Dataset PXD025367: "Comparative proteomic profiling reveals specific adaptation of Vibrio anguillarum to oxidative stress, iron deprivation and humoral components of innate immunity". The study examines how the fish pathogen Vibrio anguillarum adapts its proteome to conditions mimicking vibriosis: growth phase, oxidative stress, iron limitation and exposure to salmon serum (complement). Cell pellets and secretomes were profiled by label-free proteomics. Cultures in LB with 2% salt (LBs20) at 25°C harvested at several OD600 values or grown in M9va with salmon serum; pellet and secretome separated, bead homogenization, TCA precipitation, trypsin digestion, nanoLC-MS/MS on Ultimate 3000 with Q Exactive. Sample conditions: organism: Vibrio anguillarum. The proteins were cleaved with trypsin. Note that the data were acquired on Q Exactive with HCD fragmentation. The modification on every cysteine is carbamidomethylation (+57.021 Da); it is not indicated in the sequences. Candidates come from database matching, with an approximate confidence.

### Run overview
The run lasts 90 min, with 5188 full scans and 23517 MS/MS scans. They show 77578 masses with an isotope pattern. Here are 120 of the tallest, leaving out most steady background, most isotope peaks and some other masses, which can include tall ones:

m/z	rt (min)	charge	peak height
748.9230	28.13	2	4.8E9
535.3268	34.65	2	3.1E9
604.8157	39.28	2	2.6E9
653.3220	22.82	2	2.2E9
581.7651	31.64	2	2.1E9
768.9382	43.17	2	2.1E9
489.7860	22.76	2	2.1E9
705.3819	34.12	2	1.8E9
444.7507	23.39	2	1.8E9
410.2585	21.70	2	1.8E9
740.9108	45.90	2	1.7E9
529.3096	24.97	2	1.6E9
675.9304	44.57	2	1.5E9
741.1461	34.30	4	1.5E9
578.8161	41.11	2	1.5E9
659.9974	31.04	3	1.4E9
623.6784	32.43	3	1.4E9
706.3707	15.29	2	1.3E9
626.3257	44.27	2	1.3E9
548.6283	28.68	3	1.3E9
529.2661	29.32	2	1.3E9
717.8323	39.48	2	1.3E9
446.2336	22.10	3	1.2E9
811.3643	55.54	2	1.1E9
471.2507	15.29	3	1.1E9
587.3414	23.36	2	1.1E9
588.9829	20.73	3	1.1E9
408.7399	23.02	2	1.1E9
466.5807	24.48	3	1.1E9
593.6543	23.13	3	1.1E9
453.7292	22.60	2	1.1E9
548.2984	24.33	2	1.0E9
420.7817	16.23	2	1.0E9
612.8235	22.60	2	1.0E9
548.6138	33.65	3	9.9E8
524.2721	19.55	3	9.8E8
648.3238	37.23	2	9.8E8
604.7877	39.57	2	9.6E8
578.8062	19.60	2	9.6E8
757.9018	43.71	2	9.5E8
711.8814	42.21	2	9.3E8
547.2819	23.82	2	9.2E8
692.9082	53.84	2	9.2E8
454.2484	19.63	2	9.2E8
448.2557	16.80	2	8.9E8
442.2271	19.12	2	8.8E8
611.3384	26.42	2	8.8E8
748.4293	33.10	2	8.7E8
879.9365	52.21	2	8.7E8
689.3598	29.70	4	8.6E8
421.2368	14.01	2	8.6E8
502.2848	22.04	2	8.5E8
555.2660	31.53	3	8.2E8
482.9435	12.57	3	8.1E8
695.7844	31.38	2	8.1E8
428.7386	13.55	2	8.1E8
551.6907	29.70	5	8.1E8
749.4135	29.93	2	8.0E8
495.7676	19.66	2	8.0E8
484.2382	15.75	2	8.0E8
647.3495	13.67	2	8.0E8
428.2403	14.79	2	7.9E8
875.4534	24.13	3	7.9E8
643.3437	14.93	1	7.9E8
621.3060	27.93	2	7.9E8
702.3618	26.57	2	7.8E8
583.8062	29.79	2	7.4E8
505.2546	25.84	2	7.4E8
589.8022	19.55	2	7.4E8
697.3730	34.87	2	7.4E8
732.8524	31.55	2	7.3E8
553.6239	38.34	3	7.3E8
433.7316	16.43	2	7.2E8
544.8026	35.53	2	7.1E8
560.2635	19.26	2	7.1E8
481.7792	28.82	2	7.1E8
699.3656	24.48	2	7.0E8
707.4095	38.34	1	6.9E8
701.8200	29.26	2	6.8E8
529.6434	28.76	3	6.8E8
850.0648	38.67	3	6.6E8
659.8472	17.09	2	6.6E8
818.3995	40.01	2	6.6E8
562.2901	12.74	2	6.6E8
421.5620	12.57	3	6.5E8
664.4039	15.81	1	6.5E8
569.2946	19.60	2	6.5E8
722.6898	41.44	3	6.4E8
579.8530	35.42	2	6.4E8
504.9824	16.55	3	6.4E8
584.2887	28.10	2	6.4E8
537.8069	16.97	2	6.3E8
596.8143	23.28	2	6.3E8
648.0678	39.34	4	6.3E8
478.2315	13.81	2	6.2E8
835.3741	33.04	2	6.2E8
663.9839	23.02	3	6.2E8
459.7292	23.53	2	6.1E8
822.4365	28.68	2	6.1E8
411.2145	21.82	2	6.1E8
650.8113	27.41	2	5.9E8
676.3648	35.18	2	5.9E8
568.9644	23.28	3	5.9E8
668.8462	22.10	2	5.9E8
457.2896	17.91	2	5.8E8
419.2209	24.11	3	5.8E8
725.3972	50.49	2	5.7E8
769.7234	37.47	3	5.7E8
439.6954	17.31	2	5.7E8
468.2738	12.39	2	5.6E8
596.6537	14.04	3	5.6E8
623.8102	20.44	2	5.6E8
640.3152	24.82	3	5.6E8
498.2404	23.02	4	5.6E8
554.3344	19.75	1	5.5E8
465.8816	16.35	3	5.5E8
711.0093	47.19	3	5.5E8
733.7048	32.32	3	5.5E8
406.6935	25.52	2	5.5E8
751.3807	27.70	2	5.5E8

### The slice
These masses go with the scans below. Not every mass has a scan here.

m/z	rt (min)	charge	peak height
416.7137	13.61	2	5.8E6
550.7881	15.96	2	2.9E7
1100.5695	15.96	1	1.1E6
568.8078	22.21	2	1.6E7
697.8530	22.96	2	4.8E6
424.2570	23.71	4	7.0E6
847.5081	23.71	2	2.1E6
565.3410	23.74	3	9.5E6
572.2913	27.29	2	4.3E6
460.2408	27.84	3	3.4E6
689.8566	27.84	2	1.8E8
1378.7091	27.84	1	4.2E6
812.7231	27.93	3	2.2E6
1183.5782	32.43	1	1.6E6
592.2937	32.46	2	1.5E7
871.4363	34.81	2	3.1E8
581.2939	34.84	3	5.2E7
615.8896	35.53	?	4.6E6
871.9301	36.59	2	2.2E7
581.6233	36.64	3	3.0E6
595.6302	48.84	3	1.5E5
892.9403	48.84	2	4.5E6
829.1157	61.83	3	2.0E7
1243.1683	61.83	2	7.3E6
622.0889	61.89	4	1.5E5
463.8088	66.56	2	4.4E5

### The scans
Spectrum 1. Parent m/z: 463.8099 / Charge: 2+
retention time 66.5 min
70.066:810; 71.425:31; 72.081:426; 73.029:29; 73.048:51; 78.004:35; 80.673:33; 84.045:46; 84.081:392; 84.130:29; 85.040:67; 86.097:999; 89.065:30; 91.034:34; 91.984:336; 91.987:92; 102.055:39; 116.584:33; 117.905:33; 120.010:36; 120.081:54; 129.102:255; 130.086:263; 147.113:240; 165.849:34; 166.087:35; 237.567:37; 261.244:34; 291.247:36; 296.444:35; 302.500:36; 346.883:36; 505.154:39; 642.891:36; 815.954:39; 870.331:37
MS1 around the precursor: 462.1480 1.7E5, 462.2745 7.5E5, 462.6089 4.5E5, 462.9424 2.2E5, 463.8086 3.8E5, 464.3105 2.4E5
Assignments: no assignments
Leading candidate: unidentified

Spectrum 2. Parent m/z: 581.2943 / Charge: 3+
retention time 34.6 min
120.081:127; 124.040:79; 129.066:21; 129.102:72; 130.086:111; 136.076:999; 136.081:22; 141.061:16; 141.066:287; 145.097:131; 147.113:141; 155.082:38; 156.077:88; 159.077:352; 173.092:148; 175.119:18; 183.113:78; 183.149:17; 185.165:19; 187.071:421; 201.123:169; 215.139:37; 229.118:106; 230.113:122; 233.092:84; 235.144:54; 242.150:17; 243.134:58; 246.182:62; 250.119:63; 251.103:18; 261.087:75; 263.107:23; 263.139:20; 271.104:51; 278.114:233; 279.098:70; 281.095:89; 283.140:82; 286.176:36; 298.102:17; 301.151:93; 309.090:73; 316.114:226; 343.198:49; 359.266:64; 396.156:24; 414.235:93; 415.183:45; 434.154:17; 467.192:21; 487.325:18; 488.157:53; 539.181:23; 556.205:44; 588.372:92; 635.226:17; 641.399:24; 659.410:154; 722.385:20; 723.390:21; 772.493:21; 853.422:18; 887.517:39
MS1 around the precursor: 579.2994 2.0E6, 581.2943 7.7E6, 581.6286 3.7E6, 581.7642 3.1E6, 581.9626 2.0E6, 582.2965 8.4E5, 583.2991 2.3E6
Assignments:
147.113 → y1 +K
246.182 → y2 +V
359.266 → y3 +L
487.325 → y4 +Q
588.372 → y5 +T
659.410 → y6 +A
772.493 → y7 +I
887.517 → y8 +D
187.071 → b2 +GE
316.114 → b3 +E
415.183 → b4 +V
129.102 → y1-H2O
130.086 → y1-NH3
286.176 → y5-NH3^2+
641.399 → y6-H2O
298.102 → b3-H2O
159.077 → a2
145.097 → internal AT-CO
155.082 → internal AT-H2O
173.092 → internal AT
201.123 → internal EV-CO
229.118 → internal EV
230.113 → internal TQ
235.144 → internal VY-CO
242.150 → internal QL
250.119 → internal YN-CO
251.103 → internal YD-CO
263.139 → internal VY
278.114 → internal YN
279.098 → internal YD
283.140 → internal ATQ-H2O
301.151 → internal ATQ
343.198 → internal TQL
414.235 → internal IATQ
556.205 → internal YNYD
136.076 → imm(Y)
Leading candidate: GEEVYNYDIATQLVK
Probability correct: 0.99

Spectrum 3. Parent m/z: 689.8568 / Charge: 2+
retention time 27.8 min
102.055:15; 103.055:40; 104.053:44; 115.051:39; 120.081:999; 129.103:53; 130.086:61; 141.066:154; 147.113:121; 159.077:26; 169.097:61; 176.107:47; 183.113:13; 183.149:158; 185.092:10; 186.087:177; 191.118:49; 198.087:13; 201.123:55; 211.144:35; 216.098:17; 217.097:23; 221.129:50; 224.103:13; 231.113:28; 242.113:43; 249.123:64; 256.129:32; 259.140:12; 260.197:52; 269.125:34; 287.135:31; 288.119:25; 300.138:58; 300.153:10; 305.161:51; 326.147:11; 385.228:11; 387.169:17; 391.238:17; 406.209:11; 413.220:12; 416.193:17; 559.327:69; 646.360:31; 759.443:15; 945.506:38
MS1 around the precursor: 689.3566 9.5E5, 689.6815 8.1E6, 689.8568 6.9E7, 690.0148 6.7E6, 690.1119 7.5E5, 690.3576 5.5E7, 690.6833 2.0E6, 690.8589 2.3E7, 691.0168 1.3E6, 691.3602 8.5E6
Assignments:
147.113 → y1 +K
260.197 → y2 +I
391.238 → y3 +M
559.327 → y5 +PA
646.360 → y6 +S
759.443 → y7 +I
945.506 → y9 +GE
115.051 → b2 +GG
186.087 → b3 +A
129.103 → y1-H2O
130.086 → y1-NH3
416.193 → b5-H2O
141.066 → internal TG-H2O
159.077 → internal TG
169.097 → internal PA
183.113 → internal IS-H2O
185.092 → internal SP
201.123 → internal IS
221.129 → internal FT-CO
231.113 → internal FT-H2O
249.123 → internal FT
256.129 → internal SPA
288.119 → internal TGE
300.138 → internal PAM
300.153 → internal GEI
387.169 → internal SPAM
413.220 → internal PAMI
102.055 → imm(E)
104.053 → imm(M)
120.081 → imm(F)
Leading candidate: GGAFTGEISPAMIK
Probability correct: 0.95

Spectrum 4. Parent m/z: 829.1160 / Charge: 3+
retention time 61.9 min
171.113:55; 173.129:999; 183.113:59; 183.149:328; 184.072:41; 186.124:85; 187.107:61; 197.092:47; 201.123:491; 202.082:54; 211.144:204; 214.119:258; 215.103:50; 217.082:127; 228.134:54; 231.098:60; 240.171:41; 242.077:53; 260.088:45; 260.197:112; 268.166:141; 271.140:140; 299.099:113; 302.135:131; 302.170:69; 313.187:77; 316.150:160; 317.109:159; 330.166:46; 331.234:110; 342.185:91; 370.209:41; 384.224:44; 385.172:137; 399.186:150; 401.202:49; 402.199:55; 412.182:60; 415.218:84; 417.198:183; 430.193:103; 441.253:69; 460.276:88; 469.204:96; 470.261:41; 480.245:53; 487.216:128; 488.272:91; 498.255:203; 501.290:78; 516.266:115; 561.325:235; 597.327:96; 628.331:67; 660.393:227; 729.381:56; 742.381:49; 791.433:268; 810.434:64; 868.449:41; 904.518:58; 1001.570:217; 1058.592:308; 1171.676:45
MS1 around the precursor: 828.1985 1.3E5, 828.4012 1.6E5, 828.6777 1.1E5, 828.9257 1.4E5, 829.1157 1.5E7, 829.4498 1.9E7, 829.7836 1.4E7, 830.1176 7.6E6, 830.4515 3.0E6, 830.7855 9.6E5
Assignments:
260.197 → y2 +LK
331.234 → y3 +A
460.276 → y4 +E
561.325 → y5 +T
660.393 → y6 +V
791.433 → y7 +M
904.518 → y8 +L
1001.570 → y9 +P
501.290 → y9^2+
1058.592 → y10 +G
1171.676 → y11 +L
201.123 → b2 +SI
302.170 → b3 +T
417.198 → b4 +D
516.266 → b5 +V
729.381 → b7 +VN
183.113 → b2-H2O
399.186 → b4-H2O
498.255 → b5-H2O
597.327 → b6-H2O
810.434 → b8-H2O
868.449 → b9-NH3
173.129 → a2
488.272 → a5
171.113 → internal GI
183.149 → internal PL-CO
184.072 → internal GGS-H2O
186.124 → internal VN-CO
187.107 → internal DV-CO
202.082 → internal GGS
211.144 → internal PL
214.119 → internal VN
215.103 → internal DV
217.082 → internal TD
228.134 → internal GIG
231.098 → internal TE
242.077 → internal GSD-H2O
260.088 → internal GSD
268.166 → internal LGP
271.140 → internal NVG
302.135 → internal TEA
313.187 → internal VVN
316.150 → internal TDV
317.109 → internal GGSD
330.166 → internal ITD
342.185 → internal PLM
370.209 → internal VNVG
384.224 → internal NVGI
401.202 → internal VTEA
415.218 → internal TDVV
441.253 → internal PLMV
Leading candidate: SITDVVNVGIGGSDLGPLMVTEALK
Probability correct: 0.99

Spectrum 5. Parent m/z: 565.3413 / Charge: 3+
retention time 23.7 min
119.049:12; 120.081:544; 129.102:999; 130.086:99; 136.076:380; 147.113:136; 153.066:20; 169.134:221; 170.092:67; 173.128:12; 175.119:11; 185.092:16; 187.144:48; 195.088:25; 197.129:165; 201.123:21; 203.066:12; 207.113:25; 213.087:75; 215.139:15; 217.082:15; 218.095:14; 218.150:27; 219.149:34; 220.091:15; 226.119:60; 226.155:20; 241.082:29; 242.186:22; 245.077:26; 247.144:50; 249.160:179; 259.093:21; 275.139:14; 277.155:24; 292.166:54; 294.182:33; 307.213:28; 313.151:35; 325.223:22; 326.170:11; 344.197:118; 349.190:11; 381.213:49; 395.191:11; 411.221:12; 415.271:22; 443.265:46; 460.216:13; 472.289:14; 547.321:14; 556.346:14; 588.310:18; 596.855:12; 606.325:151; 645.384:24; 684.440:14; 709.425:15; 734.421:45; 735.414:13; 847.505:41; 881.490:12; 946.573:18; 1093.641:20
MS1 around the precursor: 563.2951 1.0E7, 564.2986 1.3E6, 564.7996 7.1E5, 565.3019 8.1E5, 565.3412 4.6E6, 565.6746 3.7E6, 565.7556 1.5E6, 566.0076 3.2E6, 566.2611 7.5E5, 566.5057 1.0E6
Assignments:
147.113 → y1 +K
294.182 → y2 +F
381.213 → y3 +S
606.325 → y5 +PQ
734.421 → y6 +K
946.573 → y8 +VL
1093.641 → y9 +F
547.321 → y9^2+
596.855 → y10^2+ +V
645.384 → y11^2+ +P
277.155 → b2 +LY
847.505 → b7
129.102 → y1-H2O
130.086 → y1-NH3
588.310 → y5-H2O
472.289 → b8-NH3^2+
249.160 → a2
169.134 → internal PV-CO
197.129 → internal PV
219.149 → internal VF-CO
226.119 → internal PQ
226.155 → internal KP
242.186 → internal LK
247.144 → internal VF
292.166 → internal YK
313.151 → internal PQS
325.223 → internal KPV
344.197 → internal PVF
443.265 → internal PVFV
460.216 → internal PQSF
556.346 → internal PVFVL
684.440 → internal PVFVLK
120.081 → imm(F)
136.076 → imm(Y)
Leading candidate: LYKPVFVLKPQSFK
Probability correct: 0.99

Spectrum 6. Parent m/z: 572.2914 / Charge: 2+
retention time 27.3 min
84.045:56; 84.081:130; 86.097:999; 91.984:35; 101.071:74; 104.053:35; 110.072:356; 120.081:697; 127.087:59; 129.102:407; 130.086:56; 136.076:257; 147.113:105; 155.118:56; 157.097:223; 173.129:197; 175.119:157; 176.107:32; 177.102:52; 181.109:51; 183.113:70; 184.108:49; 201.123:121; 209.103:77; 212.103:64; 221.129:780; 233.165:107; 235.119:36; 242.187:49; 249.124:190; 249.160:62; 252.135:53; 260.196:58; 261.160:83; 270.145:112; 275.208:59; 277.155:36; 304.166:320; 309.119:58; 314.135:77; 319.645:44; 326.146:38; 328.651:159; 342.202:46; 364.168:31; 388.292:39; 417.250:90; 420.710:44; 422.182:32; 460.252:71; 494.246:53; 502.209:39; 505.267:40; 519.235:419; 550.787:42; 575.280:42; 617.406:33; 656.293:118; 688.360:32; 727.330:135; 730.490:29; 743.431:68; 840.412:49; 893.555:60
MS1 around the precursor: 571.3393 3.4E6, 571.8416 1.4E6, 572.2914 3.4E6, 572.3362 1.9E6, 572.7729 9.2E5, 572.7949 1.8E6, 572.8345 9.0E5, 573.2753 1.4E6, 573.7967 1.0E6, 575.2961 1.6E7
Assignments:
175.119 → y1 +R
422.182 → y3 +SC
519.235 → y4 +P
656.293 → y5 +H
328.651 → y5^2+
727.330 → y6 +A
364.168 → y6^2+
840.412 → y7 +L
420.710 → y7^2+
494.246 → y8^2+ +F
157.097 → b1 +[Carbamyl]-L
304.166 → b2 +F
417.250 → b3 +L
502.209 → y4-NH3
319.645 → y5-H2O^2+
129.102 → a1
181.109 → internal AH-CO
209.103 → internal AH
233.165 → internal FL-CO
235.119 → internal HP
261.160 → internal FL
86.097 → imm(L/I)
110.072 → imm(H)
120.081 → imm(F)
Leading candidate: [Carbamyl]-LFLAHPSCR
Probability correct: 0.90

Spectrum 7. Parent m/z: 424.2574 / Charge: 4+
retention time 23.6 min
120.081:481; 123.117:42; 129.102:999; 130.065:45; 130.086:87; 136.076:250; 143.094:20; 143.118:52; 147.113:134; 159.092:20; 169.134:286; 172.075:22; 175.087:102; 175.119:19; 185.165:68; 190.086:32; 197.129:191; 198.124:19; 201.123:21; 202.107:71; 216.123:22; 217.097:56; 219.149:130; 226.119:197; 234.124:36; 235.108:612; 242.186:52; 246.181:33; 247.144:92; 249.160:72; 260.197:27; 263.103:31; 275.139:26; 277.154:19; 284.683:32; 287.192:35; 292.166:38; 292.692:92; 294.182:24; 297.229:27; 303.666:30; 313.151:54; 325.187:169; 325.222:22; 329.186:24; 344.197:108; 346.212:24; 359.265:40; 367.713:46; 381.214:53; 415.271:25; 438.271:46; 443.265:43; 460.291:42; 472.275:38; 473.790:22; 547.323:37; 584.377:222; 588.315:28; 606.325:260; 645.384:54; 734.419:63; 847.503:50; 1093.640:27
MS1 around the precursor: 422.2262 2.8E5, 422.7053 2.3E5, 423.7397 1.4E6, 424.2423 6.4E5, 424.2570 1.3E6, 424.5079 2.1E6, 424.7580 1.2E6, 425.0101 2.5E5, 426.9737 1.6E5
Same neutral mass as scan 5, at another charge and at about the same time. Shared peaks include scan 5's y1, y2, y3, y5, y6, y9, y9^2+ and y11^2+.
Assignments:
147.113 → y1 +K
294.182 → y2 +F
381.214 → y3 +S
606.325 → y5 +PQ
303.666 → y5^2+
734.419 → y6 +K
367.713 → y6^2+
473.790 → y8^2+ +VL
1093.640 → y9 +F
547.323 → y9^2+
645.384 → y11^2+ +PV
277.154 → b2 +LY
847.503 → b7
129.102 → y1-H2O
130.086 → y1-NH3
588.315 → y5-H2O
249.160 → a2
313.151 → internal PQS
325.222 → internal KPV
344.197 → internal PVF
346.212 → internal VFV
443.265 → internal PVFV
120.081 → imm(F)
136.076 → imm(Y)
Leading candidate: LYKPVFVLKPQSFK
Probability correct: 0.99

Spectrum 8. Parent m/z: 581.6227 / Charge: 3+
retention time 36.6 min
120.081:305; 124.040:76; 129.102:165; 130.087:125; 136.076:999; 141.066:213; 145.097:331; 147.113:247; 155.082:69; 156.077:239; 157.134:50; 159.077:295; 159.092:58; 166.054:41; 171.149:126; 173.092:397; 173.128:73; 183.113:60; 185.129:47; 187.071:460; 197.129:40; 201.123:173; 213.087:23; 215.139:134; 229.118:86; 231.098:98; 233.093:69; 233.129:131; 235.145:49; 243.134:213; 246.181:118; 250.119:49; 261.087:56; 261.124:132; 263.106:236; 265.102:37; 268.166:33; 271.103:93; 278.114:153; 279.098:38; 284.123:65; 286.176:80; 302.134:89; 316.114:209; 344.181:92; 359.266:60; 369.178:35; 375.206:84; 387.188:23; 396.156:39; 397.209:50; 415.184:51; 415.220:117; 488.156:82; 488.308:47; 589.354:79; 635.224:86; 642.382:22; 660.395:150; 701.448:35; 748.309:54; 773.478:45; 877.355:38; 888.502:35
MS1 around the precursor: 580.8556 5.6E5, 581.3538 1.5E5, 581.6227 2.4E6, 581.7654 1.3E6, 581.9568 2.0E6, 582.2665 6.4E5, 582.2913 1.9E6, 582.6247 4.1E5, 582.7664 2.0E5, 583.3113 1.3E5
Against scan 2, this peptide measures about 0.99 Da heavier. The peaks in common include scan 2's b2, b3, b4, y1, y2 and y3. Shifted by that mass: that scan's y4 to 488.308, y5 to 589.354, y6 to 660.395, y7 to 773.478, y8 to 888.502.
Assignments:
147.113 → y1 +K
246.181 → y2 +V
359.266 → y3 +L
488.308 → y4 +Q[Deamidated]
589.354 → y5 +T
660.395 → y6 +A
773.478 → y7 +I
888.502 → y8 +D
187.071 → b2 +GE
316.114 → b3 +E
415.184 → b4 +V
129.102 → y1-H2O
130.087 → y1-NH3
286.176 → y5-H2O^2+
642.382 → y6-H2O
159.077 → a2
387.188 → a4
284.123 → internal ATQ[Deamidated]-H2O
302.134 → internal ATQ[Deamidated]
344.181 → internal TQ[Deamidated]L
415.220 → internal IATQ[Deamidated]
136.076 → imm(Y)
Leading candidate: GEEVYNYDIATQ[Deamidated]LVK
Probability correct: 0.99

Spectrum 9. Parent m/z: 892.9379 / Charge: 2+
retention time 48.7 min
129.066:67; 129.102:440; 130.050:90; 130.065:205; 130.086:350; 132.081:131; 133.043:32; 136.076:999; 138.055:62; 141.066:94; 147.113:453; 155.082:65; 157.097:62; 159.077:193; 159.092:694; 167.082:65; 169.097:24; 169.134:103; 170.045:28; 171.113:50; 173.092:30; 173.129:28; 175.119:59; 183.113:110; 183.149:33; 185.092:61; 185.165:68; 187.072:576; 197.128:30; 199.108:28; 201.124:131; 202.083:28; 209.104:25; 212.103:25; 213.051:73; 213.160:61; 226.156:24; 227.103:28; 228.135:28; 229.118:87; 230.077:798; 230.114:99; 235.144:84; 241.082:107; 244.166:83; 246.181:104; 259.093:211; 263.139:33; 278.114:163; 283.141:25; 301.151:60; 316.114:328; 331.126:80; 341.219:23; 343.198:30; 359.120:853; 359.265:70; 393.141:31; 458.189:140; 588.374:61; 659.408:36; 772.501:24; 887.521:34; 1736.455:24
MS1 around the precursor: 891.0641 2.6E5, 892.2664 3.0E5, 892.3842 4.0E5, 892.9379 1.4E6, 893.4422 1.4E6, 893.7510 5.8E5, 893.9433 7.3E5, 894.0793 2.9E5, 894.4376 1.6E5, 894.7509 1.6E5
Compared with scan 2, the neutral mass is about 43.00 Da heavier. Shared peaks include that scan's y1, y2, y3, y5, y6 and y8. Shifted by that mass: that scan's b2 to 230.077, b3 to 359.120, b4 to 458.189.
Assignments:
147.113 → y1 +K
246.181 → y2 +V
359.265 → y3 +L
588.374 → y5 +TQ
659.408 → y6 +A
887.521 → y8 +DI
230.077 → b2 +[Carbamyl]-GE
359.120 → b3 +E
458.189 → b4 +V
129.102 → y1-H2O
130.086 → y1-NH3
202.083 → a2
331.126 → a3
155.082 → internal AT-H2O
173.092 → internal AT
185.165 → internal LV-CO
201.124 → internal EV-CO
212.103 → internal TQ-H2O
213.160 → internal LV
229.118 → internal EV
230.114 → internal TQ
235.144 → internal VY-CO
241.082 → internal EE-H2O
259.093 → internal EE
263.139 → internal VY
278.114 → internal YN
283.141 → internal ATQ-H2O
301.151 → internal ATQ
341.219 → internal QLV
343.198 → internal TQL
393.141 → internal NYD
136.076 → imm(Y)
Leading candidate: [Carbamyl]-GEEVYNYDIATQLVK
Probability correct: 0.90

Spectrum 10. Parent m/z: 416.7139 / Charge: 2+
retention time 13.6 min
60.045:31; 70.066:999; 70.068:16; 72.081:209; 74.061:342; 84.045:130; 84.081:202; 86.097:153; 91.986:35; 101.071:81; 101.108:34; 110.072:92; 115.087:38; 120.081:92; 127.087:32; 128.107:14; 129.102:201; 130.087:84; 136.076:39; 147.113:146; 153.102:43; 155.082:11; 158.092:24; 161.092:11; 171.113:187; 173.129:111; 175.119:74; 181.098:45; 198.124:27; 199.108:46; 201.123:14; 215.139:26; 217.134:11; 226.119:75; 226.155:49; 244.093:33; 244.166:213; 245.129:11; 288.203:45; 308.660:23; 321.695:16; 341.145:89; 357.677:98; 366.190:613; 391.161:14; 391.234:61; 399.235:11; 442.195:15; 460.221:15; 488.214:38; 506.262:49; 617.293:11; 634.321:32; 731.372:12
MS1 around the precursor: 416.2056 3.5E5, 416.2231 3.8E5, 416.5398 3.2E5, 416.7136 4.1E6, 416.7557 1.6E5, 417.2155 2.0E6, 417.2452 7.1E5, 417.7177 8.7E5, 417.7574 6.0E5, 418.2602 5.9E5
Assignments:
147.113 → y1 +K
244.166 → y2 +P
391.234 → y3 +F
506.262 → y4 +D
634.321 → y5 +Q
731.372 → y6 +P
366.190 → y6^2+
199.108 → b2 +TP
442.195 → b4 +QD
129.102 → y1-H2O
130.087 → y1-NH3
226.155 → y2-H2O
617.293 → y5-NH3
308.660 → y5-H2O^2+
357.677 → y6-NH3^2+
181.098 → b2-H2O
74.061 → a1
171.113 → a2
198.124 → internal PQ-CO
217.134 → internal FP-CO
226.119 → internal PQ
244.093 → internal QD
245.129 → internal FP
341.145 → internal PQD
391.161 → internal QDF
488.214 → internal PQDF
70.066 → imm(P)
84.045 → imm(Q-NH3)
84.081 → imm(K-NH3)
101.071 → imm(Q)
101.108 → imm(K)
120.081 → imm(F)
Leading candidate: TPQDFPK
Probability correct: 0.99

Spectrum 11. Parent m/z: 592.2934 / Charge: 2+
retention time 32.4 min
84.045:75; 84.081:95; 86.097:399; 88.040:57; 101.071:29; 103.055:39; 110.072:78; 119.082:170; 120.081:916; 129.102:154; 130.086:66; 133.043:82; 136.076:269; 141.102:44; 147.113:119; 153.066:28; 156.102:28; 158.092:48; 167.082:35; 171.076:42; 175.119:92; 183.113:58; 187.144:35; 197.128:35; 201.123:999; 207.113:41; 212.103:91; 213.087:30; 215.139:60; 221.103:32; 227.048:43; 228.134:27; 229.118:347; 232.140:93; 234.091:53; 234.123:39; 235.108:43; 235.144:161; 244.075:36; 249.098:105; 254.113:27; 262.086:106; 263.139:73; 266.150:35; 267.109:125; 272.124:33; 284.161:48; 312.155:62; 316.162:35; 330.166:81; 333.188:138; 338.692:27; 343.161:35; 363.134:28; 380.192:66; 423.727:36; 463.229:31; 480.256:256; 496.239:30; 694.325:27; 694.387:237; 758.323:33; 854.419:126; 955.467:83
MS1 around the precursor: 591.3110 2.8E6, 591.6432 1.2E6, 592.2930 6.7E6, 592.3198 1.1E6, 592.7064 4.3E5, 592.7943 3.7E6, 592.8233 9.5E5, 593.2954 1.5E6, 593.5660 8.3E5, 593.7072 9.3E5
Assignments:
175.119 → y1 +R
232.140 → y2 +G
333.188 → y3 +T
480.256 → y4 +F
694.387 → y6 +TL
854.419 → y7 +C
955.467 → y8 +T
229.118 → b2 +DL
330.166 → b3 +T
158.092 → y1-NH3
316.162 → y3-NH3
463.229 → y4-NH3
338.692 → y6-H2O^2+
312.155 → b3-H2O
88.040 → a1
201.123 → a2
187.144 → internal LT-CO
197.128 → internal LT-H2O
215.139 → internal LT
234.091 → internal TC-CO
244.075 → internal TC-H2O
262.086 → internal TC
363.134 → internal TCT
86.097 → imm(L/I)
120.081 → imm(F)
133.043 → imm(C(cam))
Leading candidate: DLTCTLFTGR
Probability correct: 0.99

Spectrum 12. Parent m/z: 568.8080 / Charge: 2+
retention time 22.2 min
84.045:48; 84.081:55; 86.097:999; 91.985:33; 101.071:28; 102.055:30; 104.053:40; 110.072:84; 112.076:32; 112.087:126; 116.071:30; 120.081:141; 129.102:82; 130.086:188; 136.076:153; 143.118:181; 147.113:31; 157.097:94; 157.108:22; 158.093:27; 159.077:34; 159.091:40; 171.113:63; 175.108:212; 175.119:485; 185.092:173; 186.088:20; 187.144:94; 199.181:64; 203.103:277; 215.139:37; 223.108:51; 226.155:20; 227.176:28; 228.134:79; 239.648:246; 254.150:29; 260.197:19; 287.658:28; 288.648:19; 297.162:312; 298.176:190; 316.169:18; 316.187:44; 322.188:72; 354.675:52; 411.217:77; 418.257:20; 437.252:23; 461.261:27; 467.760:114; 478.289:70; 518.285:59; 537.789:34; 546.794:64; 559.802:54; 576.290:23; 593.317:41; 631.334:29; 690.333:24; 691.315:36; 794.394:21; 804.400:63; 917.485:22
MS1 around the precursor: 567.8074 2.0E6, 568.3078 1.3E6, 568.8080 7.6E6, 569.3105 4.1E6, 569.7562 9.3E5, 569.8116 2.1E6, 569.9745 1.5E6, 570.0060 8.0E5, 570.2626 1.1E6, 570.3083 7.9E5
Assignments:
175.119 → y1 +R
478.289 → y3 +FR
593.317 → y4 +D
297.162 → y4^2+
354.675 → y5^2+ +D
411.217 → y6^2+ +L
467.760 → y7^2+ +I
518.285 → y8^2+ +T
203.103 → b2 +TT
316.187 → b3 +I
157.108 → y1-H2O
158.093 → y1-NH3
461.261 → y3-NH3
576.290 → y4-NH3
288.648 → y4-NH3^2+
690.333 → y5-H2O
691.315 → y5-NH3
804.400 → y6-NH3
917.485 → y7-NH3
185.092 → b2-H2O
298.176 → b3-H2O
175.108 → a2
559.802 → precursor-H2O^2+
187.144 → internal TI-CO
199.181 → internal IL-CO
215.139 → internal TI
227.176 → internal IL
86.097 → imm(L/I)
112.087 → imm(R-NH3)
120.081 → imm(F)
Leading candidate: TTILDDFRR
Probability correct: 0.99

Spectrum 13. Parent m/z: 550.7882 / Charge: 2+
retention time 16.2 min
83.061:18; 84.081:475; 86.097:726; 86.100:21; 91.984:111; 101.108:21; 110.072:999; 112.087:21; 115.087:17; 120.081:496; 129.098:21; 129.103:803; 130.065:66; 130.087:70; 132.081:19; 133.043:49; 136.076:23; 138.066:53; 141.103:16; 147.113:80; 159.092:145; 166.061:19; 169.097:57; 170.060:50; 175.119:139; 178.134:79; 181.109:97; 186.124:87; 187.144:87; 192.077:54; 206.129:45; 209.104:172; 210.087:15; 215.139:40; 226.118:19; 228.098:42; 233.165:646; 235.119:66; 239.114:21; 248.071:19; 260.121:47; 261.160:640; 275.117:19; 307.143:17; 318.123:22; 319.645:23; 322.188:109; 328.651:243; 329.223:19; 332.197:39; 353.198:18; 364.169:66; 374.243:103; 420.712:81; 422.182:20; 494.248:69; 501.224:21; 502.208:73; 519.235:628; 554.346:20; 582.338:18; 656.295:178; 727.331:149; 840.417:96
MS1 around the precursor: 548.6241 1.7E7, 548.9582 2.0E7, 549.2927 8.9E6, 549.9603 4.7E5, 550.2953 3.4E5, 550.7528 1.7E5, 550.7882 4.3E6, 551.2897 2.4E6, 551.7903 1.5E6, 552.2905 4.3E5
Relative to scan 6, this peptide measures about 43.01 Da lighter. The peaks in common include scan 6's y4, y5, y5^2+, y6, y6^2+, y7, y7^2+ and y8^2+. Moved by the same mass: that scan's b2 to 261.160, b3 to 374.243.
Assignments:
175.119 → y1 +R
422.182 → y3 +SC
519.235 → y4 +P
260.121 → y4^2+
656.295 → y5 +H
328.651 → y5^2+
727.331 → y6 +A
364.169 → y6^2+
840.417 → y7 +L
420.712 → y7^2+
494.248 → y8^2+ +F
261.160 → b2 +LF
374.243 → b3 +L
582.338 → b5 +AH
318.123 → y2-NH3
501.224 → y4-H2O
502.208 → y4-NH3
319.645 → y5-H2O^2+
233.165 → a2
554.346 → a5
181.109 → internal AH-CO
209.104 → internal AH
235.119 → internal HP
248.071 → internal SC
322.188 → internal LAH
332.197 → internal FLA
86.097 → imm(L/I)
110.072 → imm(H)
112.087 → imm(R-NH3)
120.081 → imm(F)
133.043 → imm(C(cam))
Leading candidate: LFLAHPSCR
Probability correct: 0.99

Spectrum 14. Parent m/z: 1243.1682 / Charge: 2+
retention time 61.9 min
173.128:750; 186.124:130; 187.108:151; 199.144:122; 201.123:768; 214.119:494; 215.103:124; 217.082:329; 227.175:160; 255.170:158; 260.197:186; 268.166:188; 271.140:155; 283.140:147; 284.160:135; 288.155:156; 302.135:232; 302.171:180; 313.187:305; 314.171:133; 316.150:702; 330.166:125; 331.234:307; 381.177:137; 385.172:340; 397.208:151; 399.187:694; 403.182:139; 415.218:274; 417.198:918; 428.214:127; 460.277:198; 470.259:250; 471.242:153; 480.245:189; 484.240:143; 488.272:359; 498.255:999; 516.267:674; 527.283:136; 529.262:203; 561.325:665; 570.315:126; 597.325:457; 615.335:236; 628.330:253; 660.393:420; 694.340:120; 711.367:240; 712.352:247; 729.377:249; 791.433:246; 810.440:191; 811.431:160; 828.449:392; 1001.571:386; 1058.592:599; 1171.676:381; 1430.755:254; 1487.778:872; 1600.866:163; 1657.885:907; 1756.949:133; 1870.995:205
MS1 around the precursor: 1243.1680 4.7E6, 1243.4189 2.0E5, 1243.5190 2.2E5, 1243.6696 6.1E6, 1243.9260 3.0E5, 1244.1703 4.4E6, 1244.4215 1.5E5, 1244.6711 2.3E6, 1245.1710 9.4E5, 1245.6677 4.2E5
The same neutral mass as scan 4, in a different charge state and at about the same time. Shared peaks include scan 4's y3, y4, y5, y6, y7, y9, y10 and y11.
Assignments:
260.197 → y2 +LK
331.234 → y3 +A
460.277 → y4 +E
561.325 → y5 +T
660.393 → y6 +V
791.433 → y7 +M
1001.571 → y9 +PL
1058.592 → y10 +G
1171.676 → y11 +L
1430.755 → y14 +GSD
1487.778 → y15 +G
1600.866 → y16 +I
1657.885 → y17 +G
1756.949 → y18 +V
1870.995 → y19 +N
201.123 → b2 +SI
302.171 → b3 +T
417.198 → b4 +D
516.267 → b5 +V
615.335 → b6 +V
729.377 → b7 +N
828.449 → b8 +V
284.160 → b3-H2O
399.187 → b4-H2O
498.255 → b5-H2O
597.325 → b6-H2O
711.367 → b7-H2O
712.352 → b7-NH3
810.440 → b8-H2O
173.128 → a2
488.272 → a5
186.124 → internal VN-CO
187.108 → internal DV-CO
199.144 → internal VV
214.119 → internal VN
215.103 → internal DV
217.082 → internal TD
268.166 → internal LGP
271.140 → internal NVG
302.135 → internal TEA
313.187 → internal VVN
314.171 → internal DVV
316.150 → internal TDV
330.166 → internal ITD
415.218 → internal TDVV
428.214 → internal DVVN
Leading candidate: SITDVVNVGIGGSDLGPLMVTEALK
Probability correct: 0.99

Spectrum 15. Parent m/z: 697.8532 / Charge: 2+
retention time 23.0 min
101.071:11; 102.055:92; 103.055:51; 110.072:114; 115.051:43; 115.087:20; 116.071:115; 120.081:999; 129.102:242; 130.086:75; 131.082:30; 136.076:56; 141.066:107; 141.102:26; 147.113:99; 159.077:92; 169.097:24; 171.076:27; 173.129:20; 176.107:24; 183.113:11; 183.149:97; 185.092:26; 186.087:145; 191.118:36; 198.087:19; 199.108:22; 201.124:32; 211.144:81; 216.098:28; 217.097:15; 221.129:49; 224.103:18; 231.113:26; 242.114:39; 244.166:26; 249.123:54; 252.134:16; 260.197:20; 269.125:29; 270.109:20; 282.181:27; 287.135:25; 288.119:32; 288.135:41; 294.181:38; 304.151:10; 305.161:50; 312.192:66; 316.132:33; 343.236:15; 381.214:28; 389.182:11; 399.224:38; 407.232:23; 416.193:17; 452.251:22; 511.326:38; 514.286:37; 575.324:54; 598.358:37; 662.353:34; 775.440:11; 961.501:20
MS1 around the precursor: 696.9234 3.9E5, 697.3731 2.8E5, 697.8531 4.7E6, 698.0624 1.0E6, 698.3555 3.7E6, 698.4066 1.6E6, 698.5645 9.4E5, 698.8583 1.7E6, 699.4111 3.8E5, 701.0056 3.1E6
Against scan 3, the neutral mass is about 15.99 Da heavier. Shared peaks include scan 3's b2, b3, y1 and y2. Moved by the same mass: scan 3's y3 to 407.232, y5 to 575.324, y6 to 662.353, y7 to 775.440, y9 to 961.501.
Assignments:
147.113 → y1 +K
260.197 → y2 +I
407.232 → y3 +M[Oxidation]
575.324 → y5 +PA
662.353 → y6 +S
775.440 → y7 +I
961.501 → y9 +GE
115.051 → b2 +GG
186.087 → b3 +A
129.102 → y1-H2O
130.086 → y1-NH3
343.236 → y3-CH4SO
511.326 → y5-CH4SO
598.358 → y6-CH4SO
416.193 → b5-H2O
131.082 → internal TG-CO
141.066 → internal TG-H2O
141.102 → internal PA-CO
159.077 → internal TG
169.097 → internal PA
173.129 → internal IS-CO
183.113 → internal IS-H2O
185.092 → internal SP
201.124 → internal IS
221.129 → internal FT-CO
231.113 → internal FT-H2O
249.123 → internal FT
270.109 → internal TGE-H2O
288.119 → internal TGE
316.132 → internal PAM[Oxidation]
102.055 → imm(E)
120.081 → imm(F)
Leading candidate: GGAFTGEISPAM[Oxidation]IK
Probability correct: 0.95

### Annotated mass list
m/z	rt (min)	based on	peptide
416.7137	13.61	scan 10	TPQDFPK
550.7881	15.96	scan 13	LFLAHPSCR
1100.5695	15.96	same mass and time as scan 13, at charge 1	LFLAHPSCR
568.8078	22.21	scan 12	TTILDDFRR
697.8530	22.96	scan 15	GGAFTGEISPAM[Oxidation]IK
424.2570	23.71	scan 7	LYKPVFVLKPQSFK
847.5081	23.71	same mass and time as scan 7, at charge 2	LYKPVFVLKPQSFK
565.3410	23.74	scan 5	LYKPVFVLKPQSFK
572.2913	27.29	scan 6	[Carbamyl]-LFLAHPSCR
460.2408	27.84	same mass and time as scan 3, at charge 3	GGAFTGEISPAMIK
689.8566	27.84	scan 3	GGAFTGEISPAMIK
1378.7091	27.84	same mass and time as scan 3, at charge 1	GGAFTGEISPAMIK
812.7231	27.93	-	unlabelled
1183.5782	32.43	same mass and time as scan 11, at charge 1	DLTCTLFTGR
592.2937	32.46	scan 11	DLTCTLFTGR
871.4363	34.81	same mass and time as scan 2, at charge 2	GEEVYNYDIATQLVK
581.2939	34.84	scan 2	GEEVYNYDIATQLVK
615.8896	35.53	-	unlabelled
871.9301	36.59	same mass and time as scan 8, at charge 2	GEEVYNYDIATQ[Deamidated]LVK
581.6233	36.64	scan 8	GEEVYNYDIATQ[Deamidated]LVK
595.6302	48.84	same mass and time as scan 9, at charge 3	[Carbamyl]-GEEVYNYDIATQLVK
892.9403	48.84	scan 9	[Carbamyl]-GEEVYNYDIATQLVK
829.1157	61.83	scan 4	SITDVVNVGIGGSDLGPLMVTEALK
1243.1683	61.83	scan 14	SITDVVNVGIGGSDLGPLMVTEALK
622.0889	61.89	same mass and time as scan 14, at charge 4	SITDVVNVGIGGSDLGPLMVTEALK
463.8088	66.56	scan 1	unlabelled